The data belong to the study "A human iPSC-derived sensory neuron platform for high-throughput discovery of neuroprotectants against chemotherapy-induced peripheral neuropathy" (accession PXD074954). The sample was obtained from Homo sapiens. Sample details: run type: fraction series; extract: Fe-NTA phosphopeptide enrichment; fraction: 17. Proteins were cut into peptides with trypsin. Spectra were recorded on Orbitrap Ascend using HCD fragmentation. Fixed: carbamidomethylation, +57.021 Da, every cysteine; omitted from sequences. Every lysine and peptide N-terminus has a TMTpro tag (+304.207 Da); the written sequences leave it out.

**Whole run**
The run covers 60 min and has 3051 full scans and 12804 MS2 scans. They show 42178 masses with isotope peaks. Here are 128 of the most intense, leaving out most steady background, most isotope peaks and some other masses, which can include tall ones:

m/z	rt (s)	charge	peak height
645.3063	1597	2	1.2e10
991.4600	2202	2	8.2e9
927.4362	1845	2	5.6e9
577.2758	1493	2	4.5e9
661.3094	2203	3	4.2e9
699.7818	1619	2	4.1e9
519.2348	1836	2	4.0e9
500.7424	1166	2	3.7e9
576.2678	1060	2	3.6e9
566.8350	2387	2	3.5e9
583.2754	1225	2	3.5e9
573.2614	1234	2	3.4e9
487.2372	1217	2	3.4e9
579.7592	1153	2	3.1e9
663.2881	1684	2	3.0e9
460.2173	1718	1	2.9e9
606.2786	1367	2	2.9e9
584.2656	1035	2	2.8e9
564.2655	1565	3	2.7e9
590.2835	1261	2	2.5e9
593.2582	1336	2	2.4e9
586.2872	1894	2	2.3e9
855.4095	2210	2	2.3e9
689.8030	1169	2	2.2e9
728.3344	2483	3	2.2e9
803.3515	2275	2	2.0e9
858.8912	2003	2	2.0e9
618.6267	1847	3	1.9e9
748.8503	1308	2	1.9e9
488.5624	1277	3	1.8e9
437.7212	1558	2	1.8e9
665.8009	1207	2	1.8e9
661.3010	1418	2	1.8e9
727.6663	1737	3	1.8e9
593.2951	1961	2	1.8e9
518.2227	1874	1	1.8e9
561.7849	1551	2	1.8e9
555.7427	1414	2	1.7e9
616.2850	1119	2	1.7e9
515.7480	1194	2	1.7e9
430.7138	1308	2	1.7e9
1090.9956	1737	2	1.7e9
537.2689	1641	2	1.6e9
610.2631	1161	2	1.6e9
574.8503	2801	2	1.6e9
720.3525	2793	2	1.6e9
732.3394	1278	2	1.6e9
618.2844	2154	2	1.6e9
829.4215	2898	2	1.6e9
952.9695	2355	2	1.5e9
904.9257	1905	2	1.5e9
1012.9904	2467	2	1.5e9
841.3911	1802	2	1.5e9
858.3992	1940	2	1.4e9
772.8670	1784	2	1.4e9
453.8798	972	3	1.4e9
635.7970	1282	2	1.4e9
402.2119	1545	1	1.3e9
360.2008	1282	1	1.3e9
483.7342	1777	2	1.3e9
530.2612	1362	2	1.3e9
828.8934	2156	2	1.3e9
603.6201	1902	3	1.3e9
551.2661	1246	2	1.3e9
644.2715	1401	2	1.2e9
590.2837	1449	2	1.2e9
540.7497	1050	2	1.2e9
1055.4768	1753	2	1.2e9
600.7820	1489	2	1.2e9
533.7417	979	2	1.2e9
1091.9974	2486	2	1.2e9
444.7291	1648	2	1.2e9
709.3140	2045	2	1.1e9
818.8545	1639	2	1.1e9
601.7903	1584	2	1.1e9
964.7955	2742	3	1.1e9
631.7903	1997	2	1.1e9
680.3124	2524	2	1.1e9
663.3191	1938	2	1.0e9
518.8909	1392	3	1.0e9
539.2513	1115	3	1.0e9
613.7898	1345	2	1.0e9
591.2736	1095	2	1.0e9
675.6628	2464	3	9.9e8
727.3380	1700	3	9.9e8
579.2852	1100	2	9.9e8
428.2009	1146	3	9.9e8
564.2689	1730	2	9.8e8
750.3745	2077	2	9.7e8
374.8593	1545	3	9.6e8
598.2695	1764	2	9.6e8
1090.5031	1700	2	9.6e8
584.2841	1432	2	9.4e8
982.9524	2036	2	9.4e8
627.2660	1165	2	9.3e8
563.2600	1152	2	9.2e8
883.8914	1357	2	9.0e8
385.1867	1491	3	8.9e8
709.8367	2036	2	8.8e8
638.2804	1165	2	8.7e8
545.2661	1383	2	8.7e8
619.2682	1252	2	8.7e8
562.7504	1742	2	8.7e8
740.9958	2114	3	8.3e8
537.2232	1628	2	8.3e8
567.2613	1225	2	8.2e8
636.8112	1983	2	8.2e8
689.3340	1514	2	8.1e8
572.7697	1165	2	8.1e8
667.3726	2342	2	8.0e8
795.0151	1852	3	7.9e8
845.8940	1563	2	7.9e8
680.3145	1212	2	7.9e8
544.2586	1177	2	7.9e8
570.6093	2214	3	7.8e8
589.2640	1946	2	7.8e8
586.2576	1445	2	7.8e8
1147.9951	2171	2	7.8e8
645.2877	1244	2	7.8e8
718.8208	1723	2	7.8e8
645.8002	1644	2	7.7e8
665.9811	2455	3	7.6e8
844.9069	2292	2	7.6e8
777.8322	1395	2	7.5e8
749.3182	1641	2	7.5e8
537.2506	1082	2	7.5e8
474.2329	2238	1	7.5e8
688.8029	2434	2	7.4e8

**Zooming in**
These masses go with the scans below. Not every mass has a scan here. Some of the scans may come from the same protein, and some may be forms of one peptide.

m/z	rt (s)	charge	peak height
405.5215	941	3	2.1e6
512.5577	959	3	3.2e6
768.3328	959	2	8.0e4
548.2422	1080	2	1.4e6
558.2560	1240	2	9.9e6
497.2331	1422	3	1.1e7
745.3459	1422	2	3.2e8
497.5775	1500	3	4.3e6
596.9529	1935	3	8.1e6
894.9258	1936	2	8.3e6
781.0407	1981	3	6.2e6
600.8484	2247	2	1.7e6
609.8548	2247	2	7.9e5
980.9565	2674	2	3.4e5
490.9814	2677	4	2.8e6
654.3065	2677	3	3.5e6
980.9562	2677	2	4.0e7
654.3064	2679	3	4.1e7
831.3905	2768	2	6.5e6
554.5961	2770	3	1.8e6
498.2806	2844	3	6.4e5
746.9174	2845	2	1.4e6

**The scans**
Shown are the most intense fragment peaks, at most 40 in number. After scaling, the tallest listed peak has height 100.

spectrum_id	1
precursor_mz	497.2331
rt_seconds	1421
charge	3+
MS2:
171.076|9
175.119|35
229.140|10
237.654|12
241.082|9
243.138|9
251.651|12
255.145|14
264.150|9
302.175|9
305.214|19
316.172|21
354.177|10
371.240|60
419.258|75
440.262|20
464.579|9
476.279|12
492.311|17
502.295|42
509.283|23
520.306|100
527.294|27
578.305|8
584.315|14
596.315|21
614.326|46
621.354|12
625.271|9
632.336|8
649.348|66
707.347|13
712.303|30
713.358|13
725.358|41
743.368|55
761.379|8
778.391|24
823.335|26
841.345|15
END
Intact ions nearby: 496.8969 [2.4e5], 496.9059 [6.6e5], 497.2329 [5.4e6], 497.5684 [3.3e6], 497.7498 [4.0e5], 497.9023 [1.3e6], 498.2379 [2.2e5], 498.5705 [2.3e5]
Peptide call: NTEESSS[Phospho]PVR - 0.95
Protein: Zinc finger CCCH domain-containing protein 13 (ZC3H13, Q5T200)
Labelled peaks: y(1) +R (175.12) | y(3) +PV (371.24) | y(5) +SS[Phospho] (625.27) | y(6) +S (712.30) | y(7) +E (841.35) | b(1) +N (419.26) | b(2) +T (520.31) | b(3) +E (649.35) | b(4) +E (778.39) | y(4)-H3PO4 (440.26) | y(5)-H3PO4 (527.29) | y(5)-H3PO4^2 (264.15) | y(6)-H3PO4 (614.33) | y(7)-H3PO4 (743.37) | y(7)-H2O (823.34) | b(2)-H2O (502.30) | a(2) (492.31) | a(3) (621.35) | p-H3PO4^3 (464.58) | whole tag (305.21)

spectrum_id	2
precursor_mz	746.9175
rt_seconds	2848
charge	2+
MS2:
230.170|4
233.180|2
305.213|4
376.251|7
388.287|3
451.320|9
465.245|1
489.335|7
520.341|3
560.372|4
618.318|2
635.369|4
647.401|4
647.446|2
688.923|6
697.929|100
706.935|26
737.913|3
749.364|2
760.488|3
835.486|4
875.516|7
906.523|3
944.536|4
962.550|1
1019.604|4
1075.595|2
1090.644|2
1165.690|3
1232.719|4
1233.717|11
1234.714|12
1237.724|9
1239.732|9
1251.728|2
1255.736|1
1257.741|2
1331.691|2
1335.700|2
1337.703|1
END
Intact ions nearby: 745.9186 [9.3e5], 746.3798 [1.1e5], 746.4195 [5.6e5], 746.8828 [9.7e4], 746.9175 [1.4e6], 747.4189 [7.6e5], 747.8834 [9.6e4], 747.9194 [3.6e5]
Peptide call: ALASIDS[Phospho]K - 0.99
Protein: Vinculin (VCL, P18206)
Labelled peaks: y(1) +K (451.32) | y(2) +S[Phospho] (618.32) | b(1) +A (376.25) | b(2) +L (489.34) | b(3) +A (560.37) | b(4) +S (647.40) | b(5) +I (760.49) | b(6) +D (875.52) | y(2)-H3PO4 (520.34) | y(3)-H3PO4 (635.37) | y(5)-H3PO4 (835.49) | y(6)-H3PO4 (906.52) | y(7)-H3PO4 (1019.60) | b(7)-H3PO4 (944.54) | p-H3PO4^2 (697.93) | p-H2O^2 (737.91) | whole tag (305.21)

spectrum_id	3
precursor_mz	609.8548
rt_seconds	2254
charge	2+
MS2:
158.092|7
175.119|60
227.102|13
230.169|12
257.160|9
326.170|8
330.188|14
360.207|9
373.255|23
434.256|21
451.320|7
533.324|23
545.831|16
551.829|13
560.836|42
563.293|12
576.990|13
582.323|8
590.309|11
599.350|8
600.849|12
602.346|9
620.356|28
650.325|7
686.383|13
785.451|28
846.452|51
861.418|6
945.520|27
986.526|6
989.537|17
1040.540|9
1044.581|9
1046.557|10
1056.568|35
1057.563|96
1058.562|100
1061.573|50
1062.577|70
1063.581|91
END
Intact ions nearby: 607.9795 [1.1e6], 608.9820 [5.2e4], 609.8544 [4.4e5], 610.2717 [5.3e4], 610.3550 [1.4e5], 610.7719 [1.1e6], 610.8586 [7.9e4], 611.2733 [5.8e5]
Peptide call: EVSPEVVR - 0.99
Protein: Zinc finger CCCH domain-containing protein 13 (ZC3H13, Q5T200)
Labelled peaks: y(1) +R (175.12) | y(3) +VV (373.26) | y(5) +PE (599.35) | y(6) +S (686.38) | y(7) +V (785.45) | b(1) +E (434.26) | b(2) +V (533.32) | b(3) +S (620.36) | b(5) +PE (846.45) | b(6) +V (945.52) | b(7) +V (1044.58) | y(1)-NH3 (158.09) | y(2)-NH3 (257.16) | y(5)-NH3 (582.32) | b(3)-H2O (602.35) | p-H2O^2 (600.85) | internal PEV (326.17)

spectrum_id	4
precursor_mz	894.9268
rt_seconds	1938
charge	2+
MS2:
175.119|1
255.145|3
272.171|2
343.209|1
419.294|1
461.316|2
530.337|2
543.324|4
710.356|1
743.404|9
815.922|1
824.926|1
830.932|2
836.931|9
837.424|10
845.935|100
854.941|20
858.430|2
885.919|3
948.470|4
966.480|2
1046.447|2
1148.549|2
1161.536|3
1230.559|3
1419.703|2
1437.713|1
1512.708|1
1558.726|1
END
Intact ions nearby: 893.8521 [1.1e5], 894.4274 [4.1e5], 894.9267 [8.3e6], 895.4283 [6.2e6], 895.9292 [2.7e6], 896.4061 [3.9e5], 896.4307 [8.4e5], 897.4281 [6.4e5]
Peptide call: RS[Phospho]SSEDAESLAPR - 0.95
Protein: La-related protein 7 (LARP7, Q4G0J3)
Labelled peaks: y(1) +R (175.12) | y(2) +P (272.17) | y(3) +A (343.21) | y(5) +SL (543.32) | y(7) +AE (743.40) | y(8) +D (858.43) | y(11) +SSE (1161.54) | b(1) +R (461.32) | b(6) (1046.45) | y(2)-NH3 (255.15) | y(12)-H3PO4 (1230.56) | b(2)-H3PO4 (530.34) | b(6)-H3PO4 (948.47) | b(8)-H3PO4 (1148.55) | b(11)-H3PO4 (1419.70) | b(11)-H3PO4^2 (710.36) | p-H3PO4^2 (845.94) | p-H2O^2 (885.92)

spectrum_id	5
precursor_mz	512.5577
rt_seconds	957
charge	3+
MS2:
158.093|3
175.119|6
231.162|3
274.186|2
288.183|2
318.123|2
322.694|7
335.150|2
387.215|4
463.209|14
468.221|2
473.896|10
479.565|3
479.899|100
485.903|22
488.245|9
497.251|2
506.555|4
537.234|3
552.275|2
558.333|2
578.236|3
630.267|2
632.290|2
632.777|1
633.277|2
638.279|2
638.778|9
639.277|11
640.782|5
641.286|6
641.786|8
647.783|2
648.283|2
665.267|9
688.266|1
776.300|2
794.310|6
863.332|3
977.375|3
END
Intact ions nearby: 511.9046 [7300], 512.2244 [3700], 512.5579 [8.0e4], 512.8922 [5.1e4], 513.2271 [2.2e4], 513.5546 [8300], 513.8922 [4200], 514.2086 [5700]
Peptide call: RNS[Phospho]ESDQCR - 0.99
Protein: G kinase-anchoring protein 1 (GKAP1, Q5VSY0)
Labelled peaks: y(1) +R (175.12) | y(2) +C (335.15) | y(3) +Q (463.21) | y(4) +D (578.24) | y(5) +S (665.27) | y(6) +E (794.31) | b(1)^2 +R (231.16) | b(2)^2 +N (288.18) | b(6)^2 (537.23) | y(1)-NH3 (158.09) | y(2)-NH3 (318.12) | y(6)-H2O (776.30) | y(7)-H3PO4 (863.33) | y(8)-H3PO4 (977.38) | b(2)-NH3 (558.33) | b(3)-H3PO4^2 (322.69) | b(4)-H3PO4^2 (387.22) | b(6)-H3PO4^2 (488.25) | b(7)-H3PO4^2 (552.28) | b(8)-H3PO4^2 (632.29) | p-H3PO4^3 (479.90) | p-H2O^3 (506.56)

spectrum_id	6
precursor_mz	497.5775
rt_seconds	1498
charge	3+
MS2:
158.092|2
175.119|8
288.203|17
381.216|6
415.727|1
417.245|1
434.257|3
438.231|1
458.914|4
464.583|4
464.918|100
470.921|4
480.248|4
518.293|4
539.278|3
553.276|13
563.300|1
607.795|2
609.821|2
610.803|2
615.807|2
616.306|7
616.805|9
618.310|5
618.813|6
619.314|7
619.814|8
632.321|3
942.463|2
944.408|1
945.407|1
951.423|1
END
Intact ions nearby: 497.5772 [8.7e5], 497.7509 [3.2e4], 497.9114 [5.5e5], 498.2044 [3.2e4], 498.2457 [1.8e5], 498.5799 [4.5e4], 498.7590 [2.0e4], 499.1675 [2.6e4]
Peptide call: EES[Phospho]SRTEIR - 0.95
Protein: Zinc finger CCCH domain-containing protein 13 (ZC3H13, Q5T200)
Labelled peaks: y(1) +R (175.12) | y(2) +I (288.20) | y(3) +E (417.25) | y(4) +T (518.29) | y(6)^2 +SR (381.22) | b(1) +E (434.26) | b(2) +E (563.30) | y(1)-NH3 (158.09) | y(7)-H3PO4^2 (415.73) | y(8)-H3PO4^2 (480.25) | b(3)-H3PO4 (632.32) | b(5)-H3PO4^2 (438.23) | b(7)-H3PO4^2 (553.28) | b(8)-H3PO4^2 (609.82) | p-H3PO4^3 (464.92)

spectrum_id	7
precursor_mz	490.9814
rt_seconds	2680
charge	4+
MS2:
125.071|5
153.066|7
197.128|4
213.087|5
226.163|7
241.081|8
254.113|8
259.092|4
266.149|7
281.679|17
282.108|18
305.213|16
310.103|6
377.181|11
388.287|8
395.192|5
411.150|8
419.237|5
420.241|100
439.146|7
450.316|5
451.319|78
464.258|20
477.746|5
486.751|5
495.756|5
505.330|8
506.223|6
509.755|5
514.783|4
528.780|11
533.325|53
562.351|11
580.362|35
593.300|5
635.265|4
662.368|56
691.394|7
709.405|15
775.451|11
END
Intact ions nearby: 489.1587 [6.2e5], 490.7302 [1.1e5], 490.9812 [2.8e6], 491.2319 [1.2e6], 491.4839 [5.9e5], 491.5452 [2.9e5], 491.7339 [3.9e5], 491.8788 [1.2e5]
Peptide call: DIEIS[Phospho]T[Phospho]EEEK - 0.99
Protein: La-related protein 7 (LARP7, Q4G0J3)
Labelled peaks: y(1) +K (451.32) | y(1)^2 (226.16) | y(2) +E (580.36) | y(3) +E (709.41) | b(1) +D (420.24) | b(2) +I (533.33) | b(3) +E (662.37) | b(4) +I (775.45) | y(2)-H2O (562.35) | y(2)-H2O^2 (281.68) | y(3)-H2O (691.39) | a(2) (505.33) | internal EE-H2O (241.08) | internal EE (259.09) | whole tag (305.21)

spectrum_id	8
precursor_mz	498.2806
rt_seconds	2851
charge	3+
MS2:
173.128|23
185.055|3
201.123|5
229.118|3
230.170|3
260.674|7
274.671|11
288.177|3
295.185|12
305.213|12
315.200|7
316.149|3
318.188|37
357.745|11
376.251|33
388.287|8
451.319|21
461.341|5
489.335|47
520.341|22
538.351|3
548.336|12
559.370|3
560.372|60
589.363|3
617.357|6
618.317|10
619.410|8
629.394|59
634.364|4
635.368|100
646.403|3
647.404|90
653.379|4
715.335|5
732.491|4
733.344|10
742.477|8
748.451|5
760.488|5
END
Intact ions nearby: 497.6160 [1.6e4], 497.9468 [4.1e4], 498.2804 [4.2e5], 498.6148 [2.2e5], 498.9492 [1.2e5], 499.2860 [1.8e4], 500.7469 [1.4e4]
The same neutral mass as scan 2, in a different charge state and at about the same time. The peaks in common include scan 2's b(1), b(2), b(3), b(4), b(5), y(1) and y(2).
Peptide call: ALASIDS[Phospho]K - 0.99
Protein: Vinculin (VCL, P18206)
Labelled peaks: y(1) +K (451.32) | y(2) +S[Phospho] (618.32) | y(3) +D (733.34) | b(1) +A (376.25) | b(2) +L (489.34) | b(3) +A (560.37) | b(4) +S (647.40) | b(5) +I (760.49) | y(2)-H3PO4 (520.34) | y(2)-H3PO4^2 (260.67) | y(3)-H3PO4 (635.37) | y(3)-H2O (715.34) | y(3)-H3PO4^2 (318.19) | y(4)-H3PO4 (748.45) | b(4)-H2O (629.39) | b(5)-H2O (742.48) | a(2) (461.34) | a(4) (619.41) | a(5) (732.49) | internal SI-CO (173.13) | internal SI (201.12) | internal ID (229.12) | internal SID (316.15) | whole tag (305.21)

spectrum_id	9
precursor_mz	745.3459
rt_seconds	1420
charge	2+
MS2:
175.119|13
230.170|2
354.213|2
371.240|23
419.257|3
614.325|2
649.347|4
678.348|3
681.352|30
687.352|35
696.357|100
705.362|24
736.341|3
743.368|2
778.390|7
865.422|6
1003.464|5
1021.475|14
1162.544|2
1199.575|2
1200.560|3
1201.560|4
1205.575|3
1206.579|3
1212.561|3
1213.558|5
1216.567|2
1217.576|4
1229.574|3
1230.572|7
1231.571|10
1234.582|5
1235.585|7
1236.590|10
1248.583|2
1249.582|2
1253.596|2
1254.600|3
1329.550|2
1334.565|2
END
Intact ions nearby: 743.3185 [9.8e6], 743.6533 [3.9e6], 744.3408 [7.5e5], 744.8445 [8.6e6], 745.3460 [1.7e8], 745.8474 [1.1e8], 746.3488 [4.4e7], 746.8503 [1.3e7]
Same neutral mass as scan 1, in a different charge state and at about the same time. Shared peaks include that scan's b(1), b(3), b(4), y(1) and y(3).
Peptide call: NTEESSS[Phospho]PVR - 0.90; or NTEESS[Phospho]SPVR - 0.05
Too few site-determining ions to place the modification firmly.
Protein: Zinc finger CCCH domain-containing protein 13 (ZC3H13, Q5T200)
Labelled peaks for the leading candidate: y(1) +R (175.12) | y(3) +PV (371.24) | b(1) +N (419.26) | b(3) +TE (649.35) | b(4) +E (778.39) | b(5) +S (865.42) | y(3)-NH3 (354.21) | y(6)-H3PO4 (614.33) | y(7)-H3PO4 (743.37) | b(7)-H3PO4 (1021.48) | p-H3PO4^2 (696.36) | p-H2O^2 (736.34)

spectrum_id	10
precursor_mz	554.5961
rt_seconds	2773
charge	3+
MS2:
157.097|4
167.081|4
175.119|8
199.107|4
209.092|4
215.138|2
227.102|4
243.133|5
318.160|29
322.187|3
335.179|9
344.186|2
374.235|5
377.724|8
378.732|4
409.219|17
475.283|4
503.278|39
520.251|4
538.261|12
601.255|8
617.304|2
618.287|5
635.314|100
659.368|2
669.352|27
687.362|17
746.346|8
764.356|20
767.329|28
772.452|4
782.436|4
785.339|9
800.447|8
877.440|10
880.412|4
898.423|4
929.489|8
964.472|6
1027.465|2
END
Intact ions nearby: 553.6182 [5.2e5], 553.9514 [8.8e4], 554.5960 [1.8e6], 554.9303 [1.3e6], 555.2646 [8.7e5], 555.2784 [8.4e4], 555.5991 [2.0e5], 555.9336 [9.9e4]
Peptide call: S[Phospho]EPSLEPESFR - 0.99
Protein: Palmitoyltransferase ZDHHC5 (ZDHHC5, Q9C0B5)
Labelled peaks: y(1) +R (175.12) | y(2) +F (322.19) | y(3) +S (409.22) | y(4) +E (538.26) | y(5) +P (635.31) | y(5)^2 (318.16) | y(6) +E (764.36) | y(7) +L (877.44) | y(8) +S (964.47) | b(2) +S[Phospho]E (601.26) | b(4) +PS (785.34) | b(5) +L (898.42) | b(6) +E (1027.47) | y(4)-H2O (520.25) | y(5)-H2O (617.30) | y(5)-NH3 (618.29) | y(6)-H2O (746.35) | b(2)-H3PO4 (503.28) | b(4)-H3PO4 (687.36) | b(4)-H2O (767.33) | b(5)-H3PO4 (800.45) | b(5)-H2O (880.41) | b(6)-H3PO4 (929.49) | internal EP-CO (199.11) | internal EP-H2O (209.09) | internal LE-CO (215.14) | internal EP (227.10) | internal LE (243.13)

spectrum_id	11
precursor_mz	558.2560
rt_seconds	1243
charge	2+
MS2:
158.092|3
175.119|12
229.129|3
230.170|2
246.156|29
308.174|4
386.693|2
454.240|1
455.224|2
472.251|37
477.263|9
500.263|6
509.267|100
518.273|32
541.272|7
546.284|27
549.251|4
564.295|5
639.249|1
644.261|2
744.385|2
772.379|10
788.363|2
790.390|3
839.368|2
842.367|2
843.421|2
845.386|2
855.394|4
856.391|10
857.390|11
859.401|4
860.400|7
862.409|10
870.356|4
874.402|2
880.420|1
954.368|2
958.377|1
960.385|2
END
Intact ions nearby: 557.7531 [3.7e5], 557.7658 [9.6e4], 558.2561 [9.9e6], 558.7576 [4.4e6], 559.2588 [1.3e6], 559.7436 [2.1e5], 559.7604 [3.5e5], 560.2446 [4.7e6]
Peptide call: GDS[Phospho]PEAR - 0.95
Protein: Vinculin (VCL, P18206)
Labelled peaks: y(1) +R (175.12) | y(2) +A (246.16) | y(4) +PE (472.25) | y(5) +S[Phospho] (639.25) | b(2) +GD (477.26) | b(3) +S[Phospho] (644.26) | b(5) +PE (870.36) | y(1)-NH3 (158.09) | y(2)-NH3 (229.13) | y(4)-H2O (454.24) | y(4)-NH3 (455.22) | y(5)-H3PO4 (541.27) | b(3)-H3PO4 (546.28) | b(5)-H3PO4 (772.38) | b(6)-H3PO4 (843.42) | p-H3PO4^2 (509.27) | p-H2O^2 (549.25)

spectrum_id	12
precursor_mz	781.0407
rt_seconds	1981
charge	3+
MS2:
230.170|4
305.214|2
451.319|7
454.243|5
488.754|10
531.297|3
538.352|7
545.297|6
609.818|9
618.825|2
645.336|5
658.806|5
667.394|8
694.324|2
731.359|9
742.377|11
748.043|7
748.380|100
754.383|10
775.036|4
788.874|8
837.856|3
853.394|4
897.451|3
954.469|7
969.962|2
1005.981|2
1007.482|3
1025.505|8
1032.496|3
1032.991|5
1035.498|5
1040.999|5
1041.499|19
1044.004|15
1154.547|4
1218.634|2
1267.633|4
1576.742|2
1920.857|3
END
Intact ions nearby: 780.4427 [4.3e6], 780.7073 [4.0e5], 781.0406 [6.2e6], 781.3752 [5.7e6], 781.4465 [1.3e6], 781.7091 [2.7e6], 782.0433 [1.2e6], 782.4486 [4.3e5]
Peptide call: SERTES[Phospho]LEAGDDESK - 0.95
Protein: a variant or close relative of Zinc finger CCCH domain-containing protein 13 (ZC3H13, Q5T200)
Labelled peaks: y(1) +K (451.32) | y(2) +S (538.35) | y(3) +E (667.39) | y(5) +DD (897.45) | y(6) +G (954.47) | y(7) +A (1025.51) | y(8) +E (1154.55) | y(9) +L (1267.63) | b(5)^2 (454.24) | b(8)^2 +S[Phospho]LE (658.81) | b(9)^2 +A (694.32) | b(12)^2 +GDD (837.86) | b(6)-H3PO4^2 (488.75) | b(7)-H3PO4^2 (545.30) | b(8)-H3PO4 (1218.63) | b(8)-H3PO4^2 (609.82) | b(9)-H3PO4^2 (645.34) | b(11)-H3PO4^2 (731.36) | b(12)-H3PO4 (1576.74) | b(12)-H3PO4^2 (788.87) | b(13)-H3PO4^2 (853.39) | p-H3PO4^3 (748.38) | p-H2O^3 (775.04) | whole tag (305.21)

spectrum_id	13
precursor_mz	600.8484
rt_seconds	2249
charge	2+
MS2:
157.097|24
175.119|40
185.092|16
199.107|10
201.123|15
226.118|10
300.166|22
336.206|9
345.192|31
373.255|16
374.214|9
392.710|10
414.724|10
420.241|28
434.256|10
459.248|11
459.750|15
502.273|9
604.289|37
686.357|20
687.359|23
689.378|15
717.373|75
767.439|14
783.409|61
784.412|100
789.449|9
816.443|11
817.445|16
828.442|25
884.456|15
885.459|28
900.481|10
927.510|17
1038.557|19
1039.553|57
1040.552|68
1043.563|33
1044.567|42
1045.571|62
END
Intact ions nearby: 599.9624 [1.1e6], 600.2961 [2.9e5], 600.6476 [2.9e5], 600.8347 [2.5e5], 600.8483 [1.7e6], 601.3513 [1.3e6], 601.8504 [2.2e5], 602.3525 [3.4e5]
Peptide call: EVS[Dehydrated]PEVVR - 0.35
Protein: Zinc finger CCCH domain-containing protein 13 (ZC3H13, Q5T200), if the peptide is right
Labelled peaks: y(1) +R (175.12) | y(3) +VV (373.26) | y(7) (767.44) | b(1) +E (434.26) | b(5) (828.44) | b(6) +V (927.51)

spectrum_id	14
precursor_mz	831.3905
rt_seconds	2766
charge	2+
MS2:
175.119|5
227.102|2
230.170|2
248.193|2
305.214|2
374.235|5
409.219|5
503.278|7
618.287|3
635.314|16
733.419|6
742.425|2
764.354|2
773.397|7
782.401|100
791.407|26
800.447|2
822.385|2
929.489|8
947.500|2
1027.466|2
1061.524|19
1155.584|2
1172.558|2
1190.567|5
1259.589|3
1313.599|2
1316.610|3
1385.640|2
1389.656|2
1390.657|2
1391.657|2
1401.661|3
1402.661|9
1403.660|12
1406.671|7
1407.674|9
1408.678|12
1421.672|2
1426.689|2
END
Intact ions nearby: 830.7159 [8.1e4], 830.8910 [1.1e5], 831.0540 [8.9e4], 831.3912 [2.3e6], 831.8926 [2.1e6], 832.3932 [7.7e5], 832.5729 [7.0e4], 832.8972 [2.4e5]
The same neutral mass as scan 10, at another charge and at about the same time. Recurring here: that scan's b(6), y(1), y(3), y(5) and y(6).
Peptide call: S[Phospho]EPSLEPESFR - 0.99
Protein: Palmitoyltransferase ZDHHC5 (ZDHHC5, Q9C0B5)
Labelled peaks: y(1) +R (175.12) | y(3) +SF (409.22) | y(5) +PE (635.31) | y(6) +E (764.35) | y(9) +PSL (1061.52) | y(10) +E (1190.57) | b(6) (1027.47) | y(5)-NH3 (618.29) | y(10)-H2O (1172.56) | b(2)-H3PO4 (503.28) | b(5)-H3PO4 (800.45) | b(6)-H3PO4 (929.49) | b(8)-H3PO4 (1155.58) | p-H3PO4^2 (782.40) | p-H2O^2 (822.39) | internal EP (227.10) | whole tag (305.21)

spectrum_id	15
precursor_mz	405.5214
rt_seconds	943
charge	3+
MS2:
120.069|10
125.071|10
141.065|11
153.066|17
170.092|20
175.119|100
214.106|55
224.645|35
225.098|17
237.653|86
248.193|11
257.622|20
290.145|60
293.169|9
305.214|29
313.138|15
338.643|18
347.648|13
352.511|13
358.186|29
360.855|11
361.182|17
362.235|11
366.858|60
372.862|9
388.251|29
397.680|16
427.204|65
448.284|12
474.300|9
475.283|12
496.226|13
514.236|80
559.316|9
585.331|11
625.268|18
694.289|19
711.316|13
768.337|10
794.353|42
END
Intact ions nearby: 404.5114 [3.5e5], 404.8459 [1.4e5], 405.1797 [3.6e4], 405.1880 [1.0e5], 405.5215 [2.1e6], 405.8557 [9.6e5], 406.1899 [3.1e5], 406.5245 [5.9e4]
Peptide call: TS[Phospho]QSHDR - 0.50; or T[Phospho]SQSHDR - 0.40
Too few site-determining ions to place the modification firmly.
Protein: Zinc finger CCCH domain-containing protein 13 (ZC3H13, Q5T200)
Labelled peaks for the leading candidate: y(1) +R (175.12) | y(2) +D (290.15) | y(3) +H (427.20) | y(3)^2 (214.11) | y(4) +S (514.24) | y(4)^2 (257.62) | y(4)-H2O (496.23) | y(5)-NH3 (625.27) | y(5)-NH3^2 (313.14) | y(6)-H3PO4 (711.32) | b(2)-H3PO4 (475.28) | p-H3PO4^3 (372.86) | internal SH (225.10) | whole tag (305.21)

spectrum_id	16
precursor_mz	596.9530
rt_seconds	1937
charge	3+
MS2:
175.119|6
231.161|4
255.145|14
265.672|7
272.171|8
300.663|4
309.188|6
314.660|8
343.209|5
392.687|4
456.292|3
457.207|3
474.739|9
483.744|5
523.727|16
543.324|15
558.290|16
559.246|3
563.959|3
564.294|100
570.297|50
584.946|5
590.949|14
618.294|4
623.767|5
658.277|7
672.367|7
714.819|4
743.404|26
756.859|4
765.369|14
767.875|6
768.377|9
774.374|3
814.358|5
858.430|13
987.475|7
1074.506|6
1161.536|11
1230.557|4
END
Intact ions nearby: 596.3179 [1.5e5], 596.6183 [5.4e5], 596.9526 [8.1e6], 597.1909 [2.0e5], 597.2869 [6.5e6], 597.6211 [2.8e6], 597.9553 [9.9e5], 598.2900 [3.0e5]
Same neutral mass as scan 4, at another charge and at about the same time. Shared peaks include scan 4's y(1), y(2), y(3), y(5), y(7), y(8) and y(11).
Peptide call: RS[Phospho]SSEDAESLAPR - 0.98
Protein: La-related protein 7 (LARP7, Q4G0J3)
Labelled peaks: y(1) +R (175.12) | y(2) +P (272.17) | y(3) +A (343.21) | y(4) +L (456.29) | y(5) +S (543.32) | y(6) +E (672.37) | y(7) +A (743.40) | y(8) +D (858.43) | y(9) +E (987.48) | y(10) +S (1074.51) | y(11) +S (1161.54) | b(1)^2 +R (231.16) | b(2)^2 +S[Phospho] (314.66) | b(6)^2 (523.73) | b(7)^2 +A (559.25) | b(8)^2 +E (623.77) | y(2)-NH3 (255.15) | y(12)-H3PO4 (1230.56) | b(2)-H3PO4^2 (265.67) | b(3)-H3PO4^2 (309.19) | b(4)-H2O^2 (392.69) | b(5)-H2O^2 (457.21) | b(6)-H3PO4^2 (474.74) | b(9)-H3PO4^2 (618.29) | b(9)-H2O^2 (658.28) | b(10)-H2O^2 (714.82) | p-H3PO4^3 (564.29) | p-H2O^3 (590.95)

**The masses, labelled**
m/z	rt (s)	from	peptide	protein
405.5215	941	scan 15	TS[Phospho]QSHDR (site uncertain)	ZC3H13
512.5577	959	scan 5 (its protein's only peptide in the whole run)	RNS[Phospho]ESDQCR	GKAP1 (rests on one peptide)
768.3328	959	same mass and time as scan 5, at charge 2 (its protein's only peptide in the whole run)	RNS[Phospho]ESDQCR	GKAP1 (rests on one peptide)
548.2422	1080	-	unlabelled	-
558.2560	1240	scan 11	GDS[Phospho]PEAR	VCL
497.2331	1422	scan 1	NTEESSS[Phospho]PVR	ZC3H13
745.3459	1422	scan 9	NTEESSS[Phospho]PVR (site uncertain)	ZC3H13
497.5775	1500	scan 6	EES[Phospho]SRTEIR	ZC3H13
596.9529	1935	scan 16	RS[Phospho]SSEDAESLAPR	LARP7
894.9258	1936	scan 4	RS[Phospho]SSEDAESLAPR	LARP7
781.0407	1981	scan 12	SERTES[Phospho]LEAGDDESK	a variant or close relative of ZC3H13
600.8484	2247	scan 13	EVS[Dehydrated]PEVVR (only a guess)	ZC3H13, if the peptide is right
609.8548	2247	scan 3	EVSPEVVR	ZC3H13
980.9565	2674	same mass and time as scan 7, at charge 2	DIEIS[Phospho]T[Phospho]EEEK	LARP7
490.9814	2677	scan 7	DIEIS[Phospho]T[Phospho]EEEK	LARP7
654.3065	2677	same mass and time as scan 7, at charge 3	DIEIS[Phospho]T[Phospho]EEEK	LARP7
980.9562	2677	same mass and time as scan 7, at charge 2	DIEIS[Phospho]T[Phospho]EEEK	LARP7
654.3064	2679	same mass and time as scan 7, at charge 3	DIEIS[Phospho]T[Phospho]EEEK	LARP7
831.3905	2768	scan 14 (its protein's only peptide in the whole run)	S[Phospho]EPSLEPESFR	ZDHHC5 (rests on one peptide)
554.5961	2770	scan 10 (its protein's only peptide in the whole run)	S[Phospho]EPSLEPESFR	ZDHHC5 (rests on one peptide)
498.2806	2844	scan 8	ALASIDS[Phospho]K	VCL
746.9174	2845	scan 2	ALASIDS[Phospho]K	VCL

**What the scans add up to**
- Scans 1, 3, 6, 9, 12 and 15: 5 peptides of Zinc finger CCCH domain-containing protein 13 (ZC3H13, Q5T200) or of its close relatives. Scan 13 may belong here too.
- Scans 2, 8 and 11: 2 peptides of Vinculin (VCL, P18206). These scans cover residues 269-276 and 454-460 of its 1134 residues.
- Scans 4, 7 and 16: 2 peptides of La-related protein 7 (LARP7, Q4G0J3). These scans cover residues 297-309 and 333-342 of its 582 residues.